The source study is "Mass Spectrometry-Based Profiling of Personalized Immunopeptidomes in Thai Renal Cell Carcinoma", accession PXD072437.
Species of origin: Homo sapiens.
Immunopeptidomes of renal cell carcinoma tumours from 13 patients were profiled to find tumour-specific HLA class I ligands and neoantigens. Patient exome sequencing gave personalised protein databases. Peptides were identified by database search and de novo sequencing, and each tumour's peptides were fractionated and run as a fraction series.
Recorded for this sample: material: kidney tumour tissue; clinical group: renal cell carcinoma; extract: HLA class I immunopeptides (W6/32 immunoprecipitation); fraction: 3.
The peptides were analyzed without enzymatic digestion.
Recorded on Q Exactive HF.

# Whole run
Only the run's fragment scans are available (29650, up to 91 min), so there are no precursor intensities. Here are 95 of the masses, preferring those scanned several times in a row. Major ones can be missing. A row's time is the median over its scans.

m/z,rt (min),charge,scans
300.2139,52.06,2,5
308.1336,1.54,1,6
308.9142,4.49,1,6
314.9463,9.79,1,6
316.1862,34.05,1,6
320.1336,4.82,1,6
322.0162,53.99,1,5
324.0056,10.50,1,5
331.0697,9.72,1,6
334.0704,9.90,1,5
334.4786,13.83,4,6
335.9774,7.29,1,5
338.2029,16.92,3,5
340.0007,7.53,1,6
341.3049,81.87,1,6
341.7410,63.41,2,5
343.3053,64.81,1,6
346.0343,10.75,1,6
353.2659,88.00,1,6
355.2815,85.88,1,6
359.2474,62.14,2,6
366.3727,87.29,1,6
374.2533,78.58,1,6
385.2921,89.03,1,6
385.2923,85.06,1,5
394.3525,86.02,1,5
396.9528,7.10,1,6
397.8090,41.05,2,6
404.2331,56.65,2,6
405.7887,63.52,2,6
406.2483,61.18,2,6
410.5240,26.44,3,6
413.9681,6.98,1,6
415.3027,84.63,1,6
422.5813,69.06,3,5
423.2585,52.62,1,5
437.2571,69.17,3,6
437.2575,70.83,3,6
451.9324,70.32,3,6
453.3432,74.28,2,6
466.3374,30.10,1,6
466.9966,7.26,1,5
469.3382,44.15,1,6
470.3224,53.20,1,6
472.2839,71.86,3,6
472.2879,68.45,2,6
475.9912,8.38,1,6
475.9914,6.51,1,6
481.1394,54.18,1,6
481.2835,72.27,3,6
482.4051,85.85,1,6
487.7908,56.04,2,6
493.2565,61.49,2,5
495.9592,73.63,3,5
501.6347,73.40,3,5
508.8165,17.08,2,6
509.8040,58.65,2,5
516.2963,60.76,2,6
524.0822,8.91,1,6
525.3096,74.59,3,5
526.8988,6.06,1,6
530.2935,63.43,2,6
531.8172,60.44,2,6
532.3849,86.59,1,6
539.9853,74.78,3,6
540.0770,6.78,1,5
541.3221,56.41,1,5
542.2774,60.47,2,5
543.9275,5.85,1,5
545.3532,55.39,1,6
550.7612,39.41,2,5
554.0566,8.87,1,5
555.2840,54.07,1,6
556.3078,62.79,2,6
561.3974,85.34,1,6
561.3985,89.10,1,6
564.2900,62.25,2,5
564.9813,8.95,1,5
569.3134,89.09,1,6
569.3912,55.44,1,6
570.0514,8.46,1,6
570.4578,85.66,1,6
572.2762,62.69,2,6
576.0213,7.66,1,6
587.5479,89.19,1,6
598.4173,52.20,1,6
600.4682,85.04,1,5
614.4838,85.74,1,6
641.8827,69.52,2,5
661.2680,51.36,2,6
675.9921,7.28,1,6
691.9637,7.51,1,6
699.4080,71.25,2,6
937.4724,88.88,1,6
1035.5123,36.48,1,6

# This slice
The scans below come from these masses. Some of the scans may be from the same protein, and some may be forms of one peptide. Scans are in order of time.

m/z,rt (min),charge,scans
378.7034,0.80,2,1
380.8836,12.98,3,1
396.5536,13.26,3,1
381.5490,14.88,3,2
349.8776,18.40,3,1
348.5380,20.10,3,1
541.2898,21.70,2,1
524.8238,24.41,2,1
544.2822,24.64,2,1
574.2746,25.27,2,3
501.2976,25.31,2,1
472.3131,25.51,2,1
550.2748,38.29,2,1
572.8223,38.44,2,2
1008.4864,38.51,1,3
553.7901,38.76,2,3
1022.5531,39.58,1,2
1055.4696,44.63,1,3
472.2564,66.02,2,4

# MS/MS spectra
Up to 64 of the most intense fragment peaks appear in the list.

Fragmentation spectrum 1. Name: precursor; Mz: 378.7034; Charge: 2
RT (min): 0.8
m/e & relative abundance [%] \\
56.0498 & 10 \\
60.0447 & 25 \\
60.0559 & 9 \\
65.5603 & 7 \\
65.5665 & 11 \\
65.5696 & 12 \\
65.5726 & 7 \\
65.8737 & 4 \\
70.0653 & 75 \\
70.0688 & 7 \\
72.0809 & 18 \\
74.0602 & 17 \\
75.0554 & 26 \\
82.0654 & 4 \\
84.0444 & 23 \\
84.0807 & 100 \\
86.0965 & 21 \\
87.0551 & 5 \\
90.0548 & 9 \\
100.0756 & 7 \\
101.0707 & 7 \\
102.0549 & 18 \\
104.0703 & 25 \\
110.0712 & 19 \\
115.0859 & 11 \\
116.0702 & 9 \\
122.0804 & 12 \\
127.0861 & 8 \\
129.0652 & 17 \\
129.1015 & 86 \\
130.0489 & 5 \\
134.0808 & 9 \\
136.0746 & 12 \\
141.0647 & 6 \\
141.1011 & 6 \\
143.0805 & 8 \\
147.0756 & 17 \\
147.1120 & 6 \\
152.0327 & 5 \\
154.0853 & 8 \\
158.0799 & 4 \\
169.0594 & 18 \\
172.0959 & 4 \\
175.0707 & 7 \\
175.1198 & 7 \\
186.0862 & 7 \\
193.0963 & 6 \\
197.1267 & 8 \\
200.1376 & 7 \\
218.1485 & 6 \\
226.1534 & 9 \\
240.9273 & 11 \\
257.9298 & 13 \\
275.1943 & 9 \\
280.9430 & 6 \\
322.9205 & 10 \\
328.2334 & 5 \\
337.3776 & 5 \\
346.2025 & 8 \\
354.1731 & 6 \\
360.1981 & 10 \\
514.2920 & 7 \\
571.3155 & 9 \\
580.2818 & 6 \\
Proposed peptide: unknown

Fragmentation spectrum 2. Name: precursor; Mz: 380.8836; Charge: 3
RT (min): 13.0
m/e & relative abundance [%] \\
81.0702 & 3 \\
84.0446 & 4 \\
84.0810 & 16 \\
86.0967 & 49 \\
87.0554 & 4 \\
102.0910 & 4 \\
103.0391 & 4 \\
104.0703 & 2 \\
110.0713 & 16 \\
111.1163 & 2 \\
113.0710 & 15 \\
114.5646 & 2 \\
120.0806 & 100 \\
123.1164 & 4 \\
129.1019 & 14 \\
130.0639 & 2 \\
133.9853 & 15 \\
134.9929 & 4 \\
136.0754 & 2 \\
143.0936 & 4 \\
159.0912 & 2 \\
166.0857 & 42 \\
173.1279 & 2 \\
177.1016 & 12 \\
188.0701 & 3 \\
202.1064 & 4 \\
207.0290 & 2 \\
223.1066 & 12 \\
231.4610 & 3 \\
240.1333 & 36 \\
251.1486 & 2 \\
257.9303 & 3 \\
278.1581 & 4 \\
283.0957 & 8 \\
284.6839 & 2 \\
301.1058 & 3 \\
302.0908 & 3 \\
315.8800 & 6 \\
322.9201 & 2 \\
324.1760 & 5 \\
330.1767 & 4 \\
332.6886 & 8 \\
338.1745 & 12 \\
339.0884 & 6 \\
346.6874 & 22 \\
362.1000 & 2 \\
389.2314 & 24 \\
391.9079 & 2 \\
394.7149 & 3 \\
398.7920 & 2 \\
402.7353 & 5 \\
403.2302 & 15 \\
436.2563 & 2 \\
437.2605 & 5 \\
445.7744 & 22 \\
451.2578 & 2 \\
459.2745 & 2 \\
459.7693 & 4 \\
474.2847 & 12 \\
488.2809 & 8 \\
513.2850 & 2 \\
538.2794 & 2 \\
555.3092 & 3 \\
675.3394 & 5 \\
Proposed peptide: NQRRHLLGF
Confidence: fairly confident, 95%
From: Cyclic AMP-dependent transcription factor ATF-6 alpha (ATF6, P18850)
Annotation:
* 120.0806 = imm. F
* 86.0967 = imm. L/I
* 166.0857 = y1
* 346.6874 = b5^2
* 110.0713 = imm. H
* 403.2302 = b6^2
* 223.1066 = y2
* 338.1745 = b5-NH3^2
* 488.2809 = b8^2
* 675.3394 = b5-NH3
* 84.0446 = imm. Q-NH3
* 459.7693 = b7^2
* 278.1581 = b4^2
* 87.0554 = a1
* 555.3092 = b4
* 394.7149 = b6-NH3^2
* 538.2794 = b4-NH3
* 451.2578 = b7-NH3^2
* 251.1486 = HL internal

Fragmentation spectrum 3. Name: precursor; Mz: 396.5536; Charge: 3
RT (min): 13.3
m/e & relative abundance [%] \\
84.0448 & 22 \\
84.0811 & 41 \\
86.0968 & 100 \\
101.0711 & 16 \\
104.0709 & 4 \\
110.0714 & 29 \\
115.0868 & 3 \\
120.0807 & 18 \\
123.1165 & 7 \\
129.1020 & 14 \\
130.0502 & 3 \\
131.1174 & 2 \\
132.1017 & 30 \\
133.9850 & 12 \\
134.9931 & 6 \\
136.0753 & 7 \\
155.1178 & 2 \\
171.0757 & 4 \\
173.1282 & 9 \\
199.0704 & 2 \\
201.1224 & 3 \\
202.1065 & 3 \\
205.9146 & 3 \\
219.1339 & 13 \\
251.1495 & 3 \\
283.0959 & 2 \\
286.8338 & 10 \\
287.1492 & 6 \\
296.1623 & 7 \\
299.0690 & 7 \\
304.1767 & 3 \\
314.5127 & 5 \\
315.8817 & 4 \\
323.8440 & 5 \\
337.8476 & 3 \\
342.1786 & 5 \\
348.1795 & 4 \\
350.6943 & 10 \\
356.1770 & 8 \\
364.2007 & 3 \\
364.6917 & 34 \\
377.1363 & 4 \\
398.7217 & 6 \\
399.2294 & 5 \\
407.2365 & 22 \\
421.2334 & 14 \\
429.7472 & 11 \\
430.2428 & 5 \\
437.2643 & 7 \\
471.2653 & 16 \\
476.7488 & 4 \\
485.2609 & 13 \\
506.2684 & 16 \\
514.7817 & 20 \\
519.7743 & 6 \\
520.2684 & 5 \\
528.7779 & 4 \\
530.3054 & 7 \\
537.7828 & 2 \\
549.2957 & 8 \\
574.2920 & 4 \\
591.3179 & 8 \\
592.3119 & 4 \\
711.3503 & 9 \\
Proposed peptide: FRMRHLQSL
Confidence: confident, 99%
From: Microtubule-actin cross-linking factor 1, isoforms 1/2/3/4/5 (MACF1, Q9UPN3)
Annotation:
* 86.0968 = imm. L/I
* 364.6917 = b5^2
* 132.1017 = y1
* 110.0714 = imm. H
* 84.0448 = imm. Q-NH3
* 120.0807 = imm. F
* 101.0711 = imm. Q
* 421.2334 = b6^2
* 485.2609 = b7^2
* 219.1339 = y2
* 711.3503 = b5-NH3
* 356.1770 = b5-NH3^2
* 591.3179 = b4
* 296.1623 = b4^2
* 287.1492 = b2-NH3
* 519.7743 = b8-H2O^2
* 520.2684 = b8-NH3^2
* 574.2920 = b4-NH3
* 528.7779 = b8^2
* 476.7488 = b7-NH3^2
* 201.1224 = y2-H2O
* 251.1495 = HL internal
* 304.1767 = b2

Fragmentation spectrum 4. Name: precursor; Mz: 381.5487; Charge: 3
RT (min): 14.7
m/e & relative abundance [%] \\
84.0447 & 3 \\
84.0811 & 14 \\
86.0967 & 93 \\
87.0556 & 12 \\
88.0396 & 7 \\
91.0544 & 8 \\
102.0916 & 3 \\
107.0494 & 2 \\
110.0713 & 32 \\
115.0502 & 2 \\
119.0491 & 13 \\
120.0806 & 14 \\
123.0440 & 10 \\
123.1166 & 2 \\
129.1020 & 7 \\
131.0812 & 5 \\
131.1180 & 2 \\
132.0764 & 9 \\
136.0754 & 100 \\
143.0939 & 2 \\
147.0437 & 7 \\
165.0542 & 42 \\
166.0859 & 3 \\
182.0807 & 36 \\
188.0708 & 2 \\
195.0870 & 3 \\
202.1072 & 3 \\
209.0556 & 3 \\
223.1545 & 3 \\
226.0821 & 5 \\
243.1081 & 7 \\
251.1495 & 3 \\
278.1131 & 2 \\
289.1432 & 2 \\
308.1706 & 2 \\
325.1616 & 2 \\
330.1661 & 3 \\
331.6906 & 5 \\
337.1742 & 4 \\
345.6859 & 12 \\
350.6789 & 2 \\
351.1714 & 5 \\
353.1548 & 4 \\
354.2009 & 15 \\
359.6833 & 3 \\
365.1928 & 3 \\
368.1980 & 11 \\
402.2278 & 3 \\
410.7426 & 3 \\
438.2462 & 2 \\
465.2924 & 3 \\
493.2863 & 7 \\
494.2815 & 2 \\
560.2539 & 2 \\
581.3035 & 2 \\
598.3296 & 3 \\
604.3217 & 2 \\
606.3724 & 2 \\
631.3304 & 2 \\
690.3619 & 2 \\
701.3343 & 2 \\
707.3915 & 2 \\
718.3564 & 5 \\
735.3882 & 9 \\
Proposed peptide: NQKNLHILY
Confidence: fairly confident, 95%
From: Ras association domain-containing protein 6 (RASSF6, Q6ZTQ3)
Annotation:
* 136.0754 = imm. Y
* 86.0967 = imm. L/I
* 182.0807 = y1
* 110.0713 = imm. H
* 84.0811 = imm. K-NH3
* 87.0556 = a1
* 368.1980 = b6^2
* 735.3882 = b6
* 493.2863 = KNLH internal
* 243.1081 = b2
* 718.3564 = b6-NH3
* 226.0821 = b2-NH3
* 84.0447 = imm. Q-NH3
* 359.6833 = b6-NH3^2
* 223.1545 = LH-CO internal
* 365.1928 = NLH internal
* 598.3296 = b5
* 251.1495 = LH internal
* 581.3035 = b5-NH3
* 707.3915 = a6

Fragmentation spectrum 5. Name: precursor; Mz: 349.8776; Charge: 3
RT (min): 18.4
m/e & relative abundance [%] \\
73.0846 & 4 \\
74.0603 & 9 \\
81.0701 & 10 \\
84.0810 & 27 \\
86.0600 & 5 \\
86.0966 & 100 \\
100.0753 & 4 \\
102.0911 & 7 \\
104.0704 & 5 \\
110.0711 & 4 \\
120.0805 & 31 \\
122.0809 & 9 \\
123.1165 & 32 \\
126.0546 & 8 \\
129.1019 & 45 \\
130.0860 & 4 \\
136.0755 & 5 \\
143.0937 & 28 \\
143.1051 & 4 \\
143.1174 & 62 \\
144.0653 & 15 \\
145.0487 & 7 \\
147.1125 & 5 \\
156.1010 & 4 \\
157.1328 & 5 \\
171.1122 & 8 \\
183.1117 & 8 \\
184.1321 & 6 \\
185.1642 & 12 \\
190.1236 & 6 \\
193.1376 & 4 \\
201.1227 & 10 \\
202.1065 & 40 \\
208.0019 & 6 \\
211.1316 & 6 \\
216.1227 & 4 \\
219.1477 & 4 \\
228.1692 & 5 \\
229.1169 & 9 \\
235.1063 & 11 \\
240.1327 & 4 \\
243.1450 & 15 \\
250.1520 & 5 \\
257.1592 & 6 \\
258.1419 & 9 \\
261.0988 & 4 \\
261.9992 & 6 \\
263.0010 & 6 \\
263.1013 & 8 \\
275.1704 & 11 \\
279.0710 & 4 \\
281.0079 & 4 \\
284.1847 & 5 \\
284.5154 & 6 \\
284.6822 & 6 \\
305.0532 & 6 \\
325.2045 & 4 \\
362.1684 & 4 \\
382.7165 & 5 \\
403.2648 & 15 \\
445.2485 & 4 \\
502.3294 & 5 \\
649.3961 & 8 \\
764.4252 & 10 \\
Proposed peptide: AVLDFVKQK
Confidence: confident, 99%
From: DISP complex protein LRCH3 (LRCH3, Q96II8)
Annotation:
* 86.0966 = imm. L/I
* 143.1174 = a2
* 129.1019 = y1-H2O
* 120.0805 = imm. F
* 84.0810 = imm. K-NH3
* 403.2648 = y3
* 275.1704 = y2
* 764.4252 = y6
* 258.1419 = y2-NH3
* 74.0603 = y1^2
* 649.3961 = y5
* 171.1122 = b2
* 257.1592 = y2-H2O
* 502.3294 = y4
* 147.1125 = y1
* 382.7165 = y6^2
* 362.1684 = DFV internal
* 130.0860 = y1-NH3
* 325.2045 = y5^2

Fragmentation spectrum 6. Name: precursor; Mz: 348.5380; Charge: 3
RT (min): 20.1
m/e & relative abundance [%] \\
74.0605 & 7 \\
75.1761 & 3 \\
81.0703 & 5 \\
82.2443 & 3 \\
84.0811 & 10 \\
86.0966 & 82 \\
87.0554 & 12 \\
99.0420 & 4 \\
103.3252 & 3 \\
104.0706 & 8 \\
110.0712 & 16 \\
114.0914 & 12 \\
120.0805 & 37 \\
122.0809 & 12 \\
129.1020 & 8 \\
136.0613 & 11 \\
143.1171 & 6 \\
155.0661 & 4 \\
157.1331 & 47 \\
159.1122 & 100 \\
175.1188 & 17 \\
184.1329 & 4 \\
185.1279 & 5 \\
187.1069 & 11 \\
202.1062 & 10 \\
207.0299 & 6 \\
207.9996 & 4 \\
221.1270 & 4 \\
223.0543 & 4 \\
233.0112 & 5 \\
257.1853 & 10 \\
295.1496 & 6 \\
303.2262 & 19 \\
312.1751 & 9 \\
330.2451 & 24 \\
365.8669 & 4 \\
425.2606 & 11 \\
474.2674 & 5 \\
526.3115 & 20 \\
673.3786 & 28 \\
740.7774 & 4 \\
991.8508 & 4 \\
Proposed peptide: SVAIFTIHR
Confidence: confident, 99%
From: Angiopoietin-1 receptor (TEK, Q02763)
Annotation:
* 159.1122 = a2
* 86.0966 = imm. L/I
* 157.1331 = AI-CO internal
* 120.0805 = imm. F
* 673.3786 = y5
* 526.3115 = y4
* 175.1188 = y1
* 110.0712 = imm. H
* 425.2606 = y3
* 187.1069 = b2
* 312.1751 = y2
* 74.0605 = imm. T
* 295.1496 = y2-NH3
* 185.1279 = AI internal

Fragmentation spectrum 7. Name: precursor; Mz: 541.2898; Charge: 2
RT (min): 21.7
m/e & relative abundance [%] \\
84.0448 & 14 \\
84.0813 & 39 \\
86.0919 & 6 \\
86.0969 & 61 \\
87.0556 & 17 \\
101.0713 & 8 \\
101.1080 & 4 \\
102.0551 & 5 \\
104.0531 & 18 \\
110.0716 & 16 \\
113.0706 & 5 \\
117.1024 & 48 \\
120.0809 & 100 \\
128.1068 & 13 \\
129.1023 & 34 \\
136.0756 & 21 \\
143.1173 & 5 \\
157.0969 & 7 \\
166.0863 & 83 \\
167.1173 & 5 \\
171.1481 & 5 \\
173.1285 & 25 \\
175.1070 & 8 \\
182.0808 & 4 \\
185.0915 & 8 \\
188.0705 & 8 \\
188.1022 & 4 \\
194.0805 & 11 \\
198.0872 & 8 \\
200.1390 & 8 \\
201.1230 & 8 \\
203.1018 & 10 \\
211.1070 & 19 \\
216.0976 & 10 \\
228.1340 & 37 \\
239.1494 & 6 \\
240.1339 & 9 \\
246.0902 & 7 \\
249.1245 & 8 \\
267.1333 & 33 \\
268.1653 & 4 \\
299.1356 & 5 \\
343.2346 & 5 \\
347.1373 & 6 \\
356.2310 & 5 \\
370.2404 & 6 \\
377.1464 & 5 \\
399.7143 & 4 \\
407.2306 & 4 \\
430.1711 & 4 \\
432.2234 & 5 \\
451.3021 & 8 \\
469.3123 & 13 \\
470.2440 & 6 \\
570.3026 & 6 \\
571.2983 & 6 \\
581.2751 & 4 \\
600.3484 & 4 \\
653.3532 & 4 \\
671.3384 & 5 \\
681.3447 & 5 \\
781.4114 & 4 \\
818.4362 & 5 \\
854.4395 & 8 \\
Proposed peptide: VQKLMNTTF
Confidence: confident, 99%
From: Rho GTPase-activating protein 42 (ARHGAP42, A6NI28)
Annotation:
* 120.0809 = imm. F
* 166.0863 = y1
* 86.0969 = imm. L/I
* 84.0813 = imm. K-NH3
* 228.1340 = b2
* 267.1333 = y2
* 211.1070 = b2-NH3
* 104.0531 = imm. M
* 87.0556 = imm. N
* 84.0448 = imm. Q-NH3
* 469.3123 = b4
* 203.1018 = TT internal
* 216.0976 = NT internal
* 185.0915 = TT-H2O internal
* 175.1070 = TT-CO internal
* 200.1390 = a2
* 854.4395 = y7
* 451.3021 = b4-H2O
* 101.0713 = imm. Q
* 198.0872 = NT-H2O internal
* 249.1245 = y2-H2O
* 246.0902 = MN internal
* 347.1373 = MNT internal
* 356.2310 = b3
* 399.7143 = b7-NH3^2
* 101.1080 = imm. K
* 188.1022 = NT-CO internal
* 600.3484 = b5

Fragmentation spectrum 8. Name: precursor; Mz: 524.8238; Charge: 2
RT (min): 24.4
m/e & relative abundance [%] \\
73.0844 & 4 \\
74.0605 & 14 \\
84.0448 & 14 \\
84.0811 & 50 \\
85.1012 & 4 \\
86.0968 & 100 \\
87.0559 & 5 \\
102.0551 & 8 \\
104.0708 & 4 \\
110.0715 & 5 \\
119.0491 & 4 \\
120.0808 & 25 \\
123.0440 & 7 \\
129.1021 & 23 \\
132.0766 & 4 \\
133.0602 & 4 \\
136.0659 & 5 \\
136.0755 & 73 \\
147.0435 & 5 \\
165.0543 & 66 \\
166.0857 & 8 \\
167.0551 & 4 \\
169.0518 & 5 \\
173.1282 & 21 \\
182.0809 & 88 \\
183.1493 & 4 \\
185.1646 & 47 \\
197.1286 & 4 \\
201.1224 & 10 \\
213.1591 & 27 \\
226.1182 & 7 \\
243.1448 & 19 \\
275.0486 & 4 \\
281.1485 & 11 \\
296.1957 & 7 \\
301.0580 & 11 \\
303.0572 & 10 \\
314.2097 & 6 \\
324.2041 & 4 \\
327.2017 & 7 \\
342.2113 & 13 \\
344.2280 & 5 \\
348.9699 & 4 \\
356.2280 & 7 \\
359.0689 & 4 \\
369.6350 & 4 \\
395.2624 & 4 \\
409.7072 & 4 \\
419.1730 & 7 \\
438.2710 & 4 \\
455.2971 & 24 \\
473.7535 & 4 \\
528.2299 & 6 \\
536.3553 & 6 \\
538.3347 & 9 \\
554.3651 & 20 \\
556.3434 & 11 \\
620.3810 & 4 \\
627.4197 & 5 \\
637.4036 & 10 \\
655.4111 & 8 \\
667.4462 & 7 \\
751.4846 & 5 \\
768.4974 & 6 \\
Proposed peptide: VLNKVITVY
Confidence: confident, 99%
From: WASH complex subunit 4 (WASHC4, Q2M389)
Annotation:
* 86.0968 = imm. L/I
* 182.0809 = y1
* 136.0755 = imm. Y
* 84.0811 = imm. K-NH3
* 185.1646 = a2
* 213.1591 = b2
* 455.2971 = b4
* 173.1282 = TV-CO internal
* 554.3651 = b5
* 243.1448 = NK internal
* 74.0605 = imm. T
* 342.2113 = NKV internal
* 281.1485 = y2
* 201.1224 = TV internal
* 356.2280 = LNK internal
* 667.4462 = b6
* 327.2017 = b3
* 536.3553 = b5-H2O
* 768.4974 = b7
* 87.0559 = imm. N
* 438.2710 = b4-NH3

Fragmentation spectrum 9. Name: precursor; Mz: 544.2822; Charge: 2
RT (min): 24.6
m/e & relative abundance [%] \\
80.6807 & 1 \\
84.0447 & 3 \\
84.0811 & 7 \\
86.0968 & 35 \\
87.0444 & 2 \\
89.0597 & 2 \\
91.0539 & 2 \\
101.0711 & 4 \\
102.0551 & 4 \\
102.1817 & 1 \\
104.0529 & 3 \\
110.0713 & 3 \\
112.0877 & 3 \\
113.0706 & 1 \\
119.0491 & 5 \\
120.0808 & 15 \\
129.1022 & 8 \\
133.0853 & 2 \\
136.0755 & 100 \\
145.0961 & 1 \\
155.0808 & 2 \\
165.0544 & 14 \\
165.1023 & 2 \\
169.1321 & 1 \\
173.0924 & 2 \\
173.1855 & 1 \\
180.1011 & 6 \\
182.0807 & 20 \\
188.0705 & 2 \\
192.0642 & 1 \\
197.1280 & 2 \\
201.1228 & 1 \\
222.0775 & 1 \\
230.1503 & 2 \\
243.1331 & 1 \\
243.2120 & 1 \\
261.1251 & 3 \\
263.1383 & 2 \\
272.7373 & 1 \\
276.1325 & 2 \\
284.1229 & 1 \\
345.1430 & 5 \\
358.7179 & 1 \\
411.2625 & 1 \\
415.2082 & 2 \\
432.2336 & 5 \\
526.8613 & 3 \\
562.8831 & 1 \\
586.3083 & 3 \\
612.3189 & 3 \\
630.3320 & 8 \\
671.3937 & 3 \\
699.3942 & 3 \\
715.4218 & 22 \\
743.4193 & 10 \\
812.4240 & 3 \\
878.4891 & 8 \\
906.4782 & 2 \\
Proposed peptide: FQRPTIYY
Confidence: confident, 98%
From: Ornithine decarboxylase (ODC1, P11926)
Annotation:
* 136.0755 = imm. Y
* 86.0968 = imm. L/I
* 715.4218 = a6
* 182.0807 = y1
* 120.0808 = imm. F
* 743.4193 = b6
* 878.4891 = a7
* 630.3320 = b5
* 432.2336 = b3
* 345.1430 = y2
* 101.0711 = imm. Q
* 84.0447 = imm. Q-NH3
* 612.3189 = b5-H2O
* 112.0877 = imm. R-NH3
* 812.4240 = y6
* 906.4782 = b7
* 276.1325 = b2
* 415.2082 = b3-NH3

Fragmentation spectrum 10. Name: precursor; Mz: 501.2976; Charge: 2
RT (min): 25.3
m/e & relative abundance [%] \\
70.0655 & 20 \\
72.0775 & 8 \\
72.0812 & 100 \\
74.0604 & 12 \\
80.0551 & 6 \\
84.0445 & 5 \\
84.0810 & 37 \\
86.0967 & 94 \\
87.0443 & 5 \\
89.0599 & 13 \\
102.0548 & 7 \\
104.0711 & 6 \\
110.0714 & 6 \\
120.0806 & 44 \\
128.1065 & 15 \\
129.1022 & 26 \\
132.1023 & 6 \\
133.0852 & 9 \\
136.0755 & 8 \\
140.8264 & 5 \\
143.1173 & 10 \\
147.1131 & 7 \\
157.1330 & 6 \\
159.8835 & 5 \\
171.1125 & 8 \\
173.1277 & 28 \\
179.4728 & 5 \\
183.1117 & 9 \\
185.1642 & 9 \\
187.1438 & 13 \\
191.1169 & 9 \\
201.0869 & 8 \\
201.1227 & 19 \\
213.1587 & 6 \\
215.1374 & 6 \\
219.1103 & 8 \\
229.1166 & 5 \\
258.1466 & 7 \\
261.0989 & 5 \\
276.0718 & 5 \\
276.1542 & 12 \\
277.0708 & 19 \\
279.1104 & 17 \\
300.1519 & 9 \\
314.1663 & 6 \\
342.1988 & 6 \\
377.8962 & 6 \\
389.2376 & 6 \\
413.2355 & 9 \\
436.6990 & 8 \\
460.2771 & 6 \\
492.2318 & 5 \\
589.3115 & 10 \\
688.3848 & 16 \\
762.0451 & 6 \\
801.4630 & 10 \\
Proposed peptide: VTLVEAIEK
Confidence: confident, 99%
From: Microtubule-actin cross-linking factor 1, isoforms 1/2/3/4/5 (MACF1, Q9UPN3)
Annotation:
* 72.0812 = imm. V
* 86.0967 = imm. L/I
* 84.0810 = imm. K-NH3
* 173.1277 = a2
* 129.1022 = y1-H2O
* 201.1227 = b2
* 688.3848 = y6
* 187.1438 = TL-CO internal
* 276.1542 = y2
* 74.0604 = imm. T
* 589.3115 = y5
* 801.4630 = y7
* 185.1642 = LV-CO internal
* 413.2355 = LVEA internal
* 300.1519 = VEA internal
* 183.1117 = b2-H2O
* 201.0869 = EA internal
* 102.0548 = imm. E
* 147.1131 = y1
* 258.1466 = y2-H2O
* 342.1988 = LVE internal
* 460.2771 = y4
* 215.1374 = TL internal
* 389.2376 = y3
* 213.1587 = LV internal
* 84.0445 = imm. E-H2O
* 229.1166 = VE internal

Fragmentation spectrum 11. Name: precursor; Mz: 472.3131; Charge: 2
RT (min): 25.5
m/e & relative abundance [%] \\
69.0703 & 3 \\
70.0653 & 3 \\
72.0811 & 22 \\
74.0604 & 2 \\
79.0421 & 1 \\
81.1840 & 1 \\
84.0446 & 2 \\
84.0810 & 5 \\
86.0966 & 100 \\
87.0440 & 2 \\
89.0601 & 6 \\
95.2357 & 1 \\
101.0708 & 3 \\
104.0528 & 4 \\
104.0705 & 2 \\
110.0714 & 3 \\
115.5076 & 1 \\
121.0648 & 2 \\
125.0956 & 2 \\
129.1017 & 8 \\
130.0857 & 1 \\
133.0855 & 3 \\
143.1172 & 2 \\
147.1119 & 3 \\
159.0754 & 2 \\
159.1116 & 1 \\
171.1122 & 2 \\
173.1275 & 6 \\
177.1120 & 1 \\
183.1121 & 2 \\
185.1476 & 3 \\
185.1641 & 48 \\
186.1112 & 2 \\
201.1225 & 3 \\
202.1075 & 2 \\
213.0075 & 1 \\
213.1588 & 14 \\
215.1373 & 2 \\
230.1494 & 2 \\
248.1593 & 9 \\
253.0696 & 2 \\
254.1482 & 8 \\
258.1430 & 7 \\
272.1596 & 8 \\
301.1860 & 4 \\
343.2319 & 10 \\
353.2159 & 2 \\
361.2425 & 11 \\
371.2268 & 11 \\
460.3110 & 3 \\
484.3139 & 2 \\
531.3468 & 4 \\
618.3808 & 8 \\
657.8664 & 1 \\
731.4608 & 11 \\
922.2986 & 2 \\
Proposed peptide: IVLSAVITK
Confidence: confident, 99%
From: E3 ubiquitin-protein ligase RNF213 (RNF213, Q63HN8)
Annotation:
* 86.0966 = imm. L/I
* 185.1641 = a2
* 72.0811 = imm. V
* 213.1588 = b2
* 731.4608 = y7
* 361.2425 = y3
* 371.2268 = VLSA internal
* 343.2319 = y3-H2O
* 248.1593 = y2
* 254.1482 = LSA-H2O internal
* 129.1017 = y1-H2O
* 618.3808 = y6
* 272.1596 = LSA internal
* 258.1430 = SAV internal
* 173.1275 = LS-CO internal
* 84.0810 = imm. K-NH3
* 531.3468 = y5
* 147.1119 = y1
* 460.3110 = y4
* 201.1225 = LS internal
* 143.1172 = AV-CO internal
* 183.1121 = LS-H2O internal
* 215.1373 = IT internal
* 230.1494 = y2-H2O
* 484.3139 = b5
* 171.1122 = AV internal
* 74.0604 = imm. T
* 159.0754 = SA internal
* 130.0857 = y1-NH3

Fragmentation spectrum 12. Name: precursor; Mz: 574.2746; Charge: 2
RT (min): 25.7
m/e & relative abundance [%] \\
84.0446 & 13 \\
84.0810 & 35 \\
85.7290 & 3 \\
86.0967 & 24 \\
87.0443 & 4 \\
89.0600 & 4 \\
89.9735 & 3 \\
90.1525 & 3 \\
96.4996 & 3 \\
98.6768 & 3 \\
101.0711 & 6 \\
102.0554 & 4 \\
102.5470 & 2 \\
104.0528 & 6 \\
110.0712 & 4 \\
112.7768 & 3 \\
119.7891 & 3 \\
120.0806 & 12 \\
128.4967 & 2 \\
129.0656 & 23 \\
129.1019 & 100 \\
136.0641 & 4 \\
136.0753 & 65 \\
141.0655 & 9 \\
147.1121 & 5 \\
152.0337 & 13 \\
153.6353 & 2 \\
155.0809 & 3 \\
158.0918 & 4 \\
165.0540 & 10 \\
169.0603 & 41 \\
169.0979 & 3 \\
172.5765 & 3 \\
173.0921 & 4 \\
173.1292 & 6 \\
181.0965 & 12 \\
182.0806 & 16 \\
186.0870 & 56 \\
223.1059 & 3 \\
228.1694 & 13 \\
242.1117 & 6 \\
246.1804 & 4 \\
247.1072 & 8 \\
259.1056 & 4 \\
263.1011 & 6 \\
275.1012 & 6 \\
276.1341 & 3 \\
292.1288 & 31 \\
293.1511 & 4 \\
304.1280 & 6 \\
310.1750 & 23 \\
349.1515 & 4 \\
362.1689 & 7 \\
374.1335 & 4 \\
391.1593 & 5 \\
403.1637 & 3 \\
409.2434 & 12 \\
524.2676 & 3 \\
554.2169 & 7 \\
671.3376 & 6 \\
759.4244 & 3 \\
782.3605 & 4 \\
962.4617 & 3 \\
Proposed peptide: GQYQFDVKY
Confidence: confident, 99%
From: NEDD4-binding protein 2 (N4BP2, Q86UW6)
Annotation:
* 136.0753 = imm. Y
* 186.0870 = b2
* 169.0603 = b2-NH3
* 84.0810 = imm. K-NH3
* 310.1750 = y2
* 182.0806 = y1
* 84.0446 = imm. Q-NH3
* 409.2434 = y3
* 120.0806 = imm. F
* 362.1689 = FDV internal
* 101.0711 = imm. Q
* 671.3376 = y5
* 391.1593 = QFD internal
* 293.1511 = y2-NH3
* 158.0918 = a2
* 349.1515 = b3
* 962.4617 = y7
* 524.2676 = y4

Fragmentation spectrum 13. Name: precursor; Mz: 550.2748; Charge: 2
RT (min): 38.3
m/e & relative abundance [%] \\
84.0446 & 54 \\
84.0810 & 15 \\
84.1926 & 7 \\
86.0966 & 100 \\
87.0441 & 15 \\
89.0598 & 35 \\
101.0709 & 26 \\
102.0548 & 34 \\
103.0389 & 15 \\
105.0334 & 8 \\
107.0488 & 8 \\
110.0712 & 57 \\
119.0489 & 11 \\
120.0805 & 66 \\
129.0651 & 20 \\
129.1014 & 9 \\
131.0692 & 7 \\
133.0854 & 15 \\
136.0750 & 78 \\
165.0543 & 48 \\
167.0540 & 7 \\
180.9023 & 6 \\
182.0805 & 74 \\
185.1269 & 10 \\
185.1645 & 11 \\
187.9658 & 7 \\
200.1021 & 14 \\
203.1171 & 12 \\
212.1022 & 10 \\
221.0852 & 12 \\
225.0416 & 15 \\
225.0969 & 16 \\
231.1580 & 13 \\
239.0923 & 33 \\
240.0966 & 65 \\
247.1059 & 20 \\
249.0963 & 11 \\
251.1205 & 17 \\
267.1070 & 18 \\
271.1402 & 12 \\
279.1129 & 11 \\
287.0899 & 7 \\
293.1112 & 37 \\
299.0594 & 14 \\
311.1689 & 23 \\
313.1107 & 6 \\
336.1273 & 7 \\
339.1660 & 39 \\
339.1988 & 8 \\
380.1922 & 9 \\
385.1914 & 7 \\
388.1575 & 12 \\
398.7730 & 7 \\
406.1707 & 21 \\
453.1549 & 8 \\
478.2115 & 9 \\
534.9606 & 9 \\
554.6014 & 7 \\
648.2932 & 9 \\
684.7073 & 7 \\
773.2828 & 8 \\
Proposed peptide: (pyro)-QQVLLEHSY
Confidence: fairly confident, 95%
From: THAP domain-containing protein 2 (THAP2, Q9H0W7)
Annotation:
* 86.0966 = imm. L/I
* 136.0750 = imm. Y
* 182.0805 = y1
* 240.0966 = b2
* 110.0712 = imm. H
* 84.0446 = a1
* 339.1660 = b3
* 102.0548 = imm. E
* 101.0709 = imm. Q
* 311.1689 = a3
* 406.1707 = y3
* 267.1070 = EH internal
* 225.0969 = HS internal
* 388.1575 = y3-H2O
* 249.0963 = EH-H2O internal
* 212.1022 = a2
* 380.1922 = LEH internal
* 648.2932 = y5

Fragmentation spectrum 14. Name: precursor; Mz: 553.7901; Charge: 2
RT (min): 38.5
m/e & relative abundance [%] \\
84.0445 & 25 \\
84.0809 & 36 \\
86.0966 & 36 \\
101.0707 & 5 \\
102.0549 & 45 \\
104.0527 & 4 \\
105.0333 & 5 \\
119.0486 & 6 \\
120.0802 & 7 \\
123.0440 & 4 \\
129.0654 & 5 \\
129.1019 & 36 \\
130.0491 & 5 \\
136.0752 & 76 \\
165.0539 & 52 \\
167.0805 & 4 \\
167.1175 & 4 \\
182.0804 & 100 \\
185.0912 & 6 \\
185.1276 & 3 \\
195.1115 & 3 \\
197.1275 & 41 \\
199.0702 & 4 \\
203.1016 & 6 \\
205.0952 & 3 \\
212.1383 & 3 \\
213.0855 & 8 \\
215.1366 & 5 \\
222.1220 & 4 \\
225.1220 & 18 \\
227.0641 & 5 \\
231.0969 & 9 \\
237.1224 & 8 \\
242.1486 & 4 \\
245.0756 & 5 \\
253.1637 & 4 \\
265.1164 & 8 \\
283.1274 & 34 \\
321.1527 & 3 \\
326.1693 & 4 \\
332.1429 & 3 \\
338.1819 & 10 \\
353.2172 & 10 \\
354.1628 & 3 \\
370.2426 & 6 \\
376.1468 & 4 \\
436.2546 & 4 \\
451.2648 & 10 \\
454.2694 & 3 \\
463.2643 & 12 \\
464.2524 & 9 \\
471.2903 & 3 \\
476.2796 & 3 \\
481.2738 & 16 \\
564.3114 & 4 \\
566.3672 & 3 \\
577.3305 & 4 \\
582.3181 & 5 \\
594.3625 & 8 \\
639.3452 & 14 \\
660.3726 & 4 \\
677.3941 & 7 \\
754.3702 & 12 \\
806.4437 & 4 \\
Proposed peptide: (pyro)-QLKQLTETY
Confidence: confident, 99%
From: Progesterone-induced-blocking factor 1 (PIBF1, Q8WXW3)
Annotation:
* 182.0804 = y1
* 136.0752 = imm. Y
* 102.0549 = imm. E
* 197.1275 = a2
* 86.0966 = imm. L/I
* 84.0809 = imm. K-NH3
* 283.1274 = y2
* 84.0445 = a1
* 225.1220 = b2
* 481.2738 = b4
* 463.2643 = b4-H2O
* 353.2172 = b3
* 231.0969 = TE internal
* 464.2524 = b4-NH3
* 594.3625 = b5
* 213.0855 = TE-H2O internal
* 265.1164 = y2-H2O
* 677.3941 = b6-H2O
* 370.2426 = LKQ internal
* 203.1016 = TE-CO internal
* 215.1366 = LT internal
* 101.0707 = imm. Q
* 242.1486 = QL internal
* 806.4437 = b7-H2O
* 577.3305 = b5-NH3
* 566.3672 = a5
* 332.1429 = TET internal
* 471.2903 = KQLT internal

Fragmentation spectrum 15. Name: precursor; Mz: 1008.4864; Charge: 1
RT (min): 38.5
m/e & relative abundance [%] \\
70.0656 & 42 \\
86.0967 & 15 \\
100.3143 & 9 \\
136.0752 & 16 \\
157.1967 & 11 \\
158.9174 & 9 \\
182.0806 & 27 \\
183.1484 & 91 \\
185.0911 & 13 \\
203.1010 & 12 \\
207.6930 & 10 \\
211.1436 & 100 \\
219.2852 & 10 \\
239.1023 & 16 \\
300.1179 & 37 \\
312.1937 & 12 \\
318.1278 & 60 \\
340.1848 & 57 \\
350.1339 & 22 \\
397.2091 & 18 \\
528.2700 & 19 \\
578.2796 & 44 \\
Proposed peptide: TTDIPLEGY
Confidence: confident, 99%
From: Phosphatidylinositol 3,4,5-trisphosphate-dependent Rac exchanger 1 protein (PREX1, Q8TCU6)
Annotation:
* 318.1278 = b3
* 340.1848 = PLE internal
* 578.2796 = y5
* 70.0656 = imm. P
* 182.0806 = y1
* 350.1339 = y3-H2O
* 528.2700 = b5
* 397.2091 = PLEG internal
* 239.1023 = y2
* 136.0752 = imm. Y
* 86.0967 = imm. L/I
* 203.1010 = b2

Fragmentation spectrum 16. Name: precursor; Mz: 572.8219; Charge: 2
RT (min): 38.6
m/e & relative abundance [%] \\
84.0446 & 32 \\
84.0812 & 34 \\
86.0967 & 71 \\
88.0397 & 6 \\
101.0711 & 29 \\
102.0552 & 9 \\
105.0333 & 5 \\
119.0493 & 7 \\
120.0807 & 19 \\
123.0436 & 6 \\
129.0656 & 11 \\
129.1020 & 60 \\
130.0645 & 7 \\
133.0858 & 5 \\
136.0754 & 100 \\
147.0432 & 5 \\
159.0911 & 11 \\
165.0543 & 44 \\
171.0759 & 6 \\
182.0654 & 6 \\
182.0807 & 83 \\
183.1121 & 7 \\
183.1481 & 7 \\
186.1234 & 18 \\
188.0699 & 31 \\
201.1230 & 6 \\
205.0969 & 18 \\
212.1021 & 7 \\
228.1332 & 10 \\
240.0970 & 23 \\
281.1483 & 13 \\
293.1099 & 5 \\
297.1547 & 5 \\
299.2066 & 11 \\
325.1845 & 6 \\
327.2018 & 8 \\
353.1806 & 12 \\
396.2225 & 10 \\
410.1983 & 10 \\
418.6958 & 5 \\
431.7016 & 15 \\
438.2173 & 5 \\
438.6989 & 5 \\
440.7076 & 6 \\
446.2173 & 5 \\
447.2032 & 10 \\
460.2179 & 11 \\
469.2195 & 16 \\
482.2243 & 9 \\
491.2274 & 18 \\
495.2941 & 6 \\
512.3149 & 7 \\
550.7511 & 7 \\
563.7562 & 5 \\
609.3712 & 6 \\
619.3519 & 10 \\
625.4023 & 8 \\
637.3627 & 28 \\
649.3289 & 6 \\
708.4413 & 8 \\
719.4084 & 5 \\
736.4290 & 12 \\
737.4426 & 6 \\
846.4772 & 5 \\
Proposed peptide: (pyro)-QQIGKVVQVY
Confidence: confident, 99%
From: Ribosomal protein uL24-like (RPL26L1, Q9UNX3) (or a close relative)
Annotation:
* 136.0754 = imm. Y
* 182.0807 = y1
* 86.0967 = imm. L/I
* 84.0812 = imm. K-NH3
* 84.0446 = a1
* 101.0711 = imm. Q
* 637.3627 = b6
* 240.0970 = b2
* 186.1234 = GK internal
* 281.1483 = y2
* 736.4290 = b7
* 353.1806 = b3
* 299.2066 = IGK internal
* 410.1983 = b4
* 228.1332 = VQ internal
* 619.3519 = b6-H2O
* 708.4413 = a7
* 327.2018 = VVQ internal
* 212.1021 = a2
* 609.3712 = a6
* 325.1845 = a3
* 719.4084 = b7-NH3
* 846.4772 = b8-H2O

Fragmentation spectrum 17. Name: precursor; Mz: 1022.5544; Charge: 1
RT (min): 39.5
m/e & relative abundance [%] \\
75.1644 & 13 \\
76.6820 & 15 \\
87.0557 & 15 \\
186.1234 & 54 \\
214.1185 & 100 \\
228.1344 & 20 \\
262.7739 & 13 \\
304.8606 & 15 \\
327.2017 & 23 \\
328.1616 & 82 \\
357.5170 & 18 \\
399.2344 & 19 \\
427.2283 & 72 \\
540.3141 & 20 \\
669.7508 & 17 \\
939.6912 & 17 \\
Proposed peptide: NVNVIISTY
Confidence: confident, 98%
From: Elongation factor 2 (EEF2, P13639)
Annotation:
* 214.1185 = b2
* 328.1616 = b3
* 427.2283 = b4
* 186.1234 = a2
* 327.2017 = NVI internal
* 540.3141 = b5
* 399.2344 = a4
* 87.0557 = a1

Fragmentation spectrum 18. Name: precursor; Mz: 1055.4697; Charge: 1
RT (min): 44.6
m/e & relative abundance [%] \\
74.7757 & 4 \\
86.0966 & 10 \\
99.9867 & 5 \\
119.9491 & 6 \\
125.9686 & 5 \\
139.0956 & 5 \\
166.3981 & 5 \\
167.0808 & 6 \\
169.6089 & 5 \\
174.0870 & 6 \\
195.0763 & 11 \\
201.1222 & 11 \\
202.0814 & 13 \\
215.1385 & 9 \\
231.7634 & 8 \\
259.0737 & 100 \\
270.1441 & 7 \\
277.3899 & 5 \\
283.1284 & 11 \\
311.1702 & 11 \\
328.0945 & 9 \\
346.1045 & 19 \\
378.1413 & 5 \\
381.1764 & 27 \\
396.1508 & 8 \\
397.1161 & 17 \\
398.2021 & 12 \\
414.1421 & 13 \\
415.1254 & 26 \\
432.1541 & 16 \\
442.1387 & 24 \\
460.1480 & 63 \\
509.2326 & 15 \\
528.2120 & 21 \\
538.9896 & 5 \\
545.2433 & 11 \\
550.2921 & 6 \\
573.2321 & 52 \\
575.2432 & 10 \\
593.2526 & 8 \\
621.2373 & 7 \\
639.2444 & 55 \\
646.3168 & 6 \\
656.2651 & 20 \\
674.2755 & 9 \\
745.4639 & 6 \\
Proposed peptide: (pyro)-QM(ox)SNITVTY
Confidence: confident, 99%
From: Small nuclear ribonucleoprotein Sm D3 (SNRPD3, P62318)
Annotation:
* 259.0737 = b2
* 460.1480 = b4
* 573.2321 = b5
* 442.1387 = b4-H2O
* 656.2651 = b6-H2O
* 346.1045 = b3
* 432.1541 = a4
* 509.2326 = b5-CH4SO
* 202.0814 = SN internal
* 283.1284 = y2
* 201.1222 = TV internal
* 195.0763 = b2-CH4SO
* 86.0966 = imm. L/I
* 215.1385 = IT internal
* 674.2755 = b6
* 396.1508 = b4-CH4SO
* 174.0870 = SN-CO internal

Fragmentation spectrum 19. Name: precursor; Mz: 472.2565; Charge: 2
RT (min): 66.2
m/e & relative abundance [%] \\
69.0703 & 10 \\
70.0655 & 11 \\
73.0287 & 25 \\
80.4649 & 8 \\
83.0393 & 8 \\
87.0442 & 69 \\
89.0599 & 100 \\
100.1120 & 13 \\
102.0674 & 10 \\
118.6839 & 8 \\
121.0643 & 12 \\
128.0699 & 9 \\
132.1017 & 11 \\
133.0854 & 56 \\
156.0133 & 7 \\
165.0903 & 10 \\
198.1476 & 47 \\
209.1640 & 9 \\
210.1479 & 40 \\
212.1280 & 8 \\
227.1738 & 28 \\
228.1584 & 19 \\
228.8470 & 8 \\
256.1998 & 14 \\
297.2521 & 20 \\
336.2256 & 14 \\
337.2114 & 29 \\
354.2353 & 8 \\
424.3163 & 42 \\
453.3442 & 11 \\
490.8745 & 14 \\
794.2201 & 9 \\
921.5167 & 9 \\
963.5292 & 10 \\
Proposed peptide: no confident match

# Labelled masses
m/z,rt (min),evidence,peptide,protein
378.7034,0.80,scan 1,not assigned,-
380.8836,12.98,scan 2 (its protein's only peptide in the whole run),NQRRHLLGF,ATF6 (rests on one peptide)
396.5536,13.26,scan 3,FRMRHLQSL,MACF1
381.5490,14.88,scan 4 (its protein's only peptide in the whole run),NQKNLHILY,RASSF6 (rests on one peptide)
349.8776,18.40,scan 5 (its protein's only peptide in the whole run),AVLDFVKQK,LRCH3 (rests on one peptide)
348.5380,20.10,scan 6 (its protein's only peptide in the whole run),SVAIFTIHR,TEK (rests on one peptide)
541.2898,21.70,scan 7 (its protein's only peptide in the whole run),VQKLMNTTF,ARHGAP42 (rests on one peptide)
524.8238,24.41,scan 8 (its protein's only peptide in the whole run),VLNKVITVY,WASHC4 (rests on one peptide)
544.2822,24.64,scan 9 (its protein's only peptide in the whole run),FQRPTIYY,ODC1 (rests on one peptide)
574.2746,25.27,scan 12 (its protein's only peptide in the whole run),GQYQFDVKY,N4BP2 (rests on one peptide)
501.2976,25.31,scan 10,VTLVEAIEK,MACF1
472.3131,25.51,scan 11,IVLSAVITK,RNF213
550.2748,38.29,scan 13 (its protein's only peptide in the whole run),(pyro)-QQVLLEHSY,THAP2 (rests on one peptide)
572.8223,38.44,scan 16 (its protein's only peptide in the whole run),(pyro)-QQIGKVVQVY,RPL26L1 (or a close relative) (rests on one peptide)
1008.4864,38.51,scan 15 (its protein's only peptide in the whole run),TTDIPLEGY,PREX1 (rests on one peptide)
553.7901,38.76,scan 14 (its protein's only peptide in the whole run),(pyro)-QLKQLTETY,PIBF1 (rests on one peptide)
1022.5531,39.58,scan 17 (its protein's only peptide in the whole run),NVNVIISTY,EEF2 (rests on one peptide)
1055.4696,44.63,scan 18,(pyro)-QM(ox)SNITVTY,SNRPD3
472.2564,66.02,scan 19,not assigned,-

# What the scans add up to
- Scans 3 and 10: 2 peptides of Microtubule-actin cross-linking factor 1, isoforms 1/2/3/4/5 (MACF1, Q9UPN3). These scans cover residues 674-682 and 2745-2753 of its 7388 residues.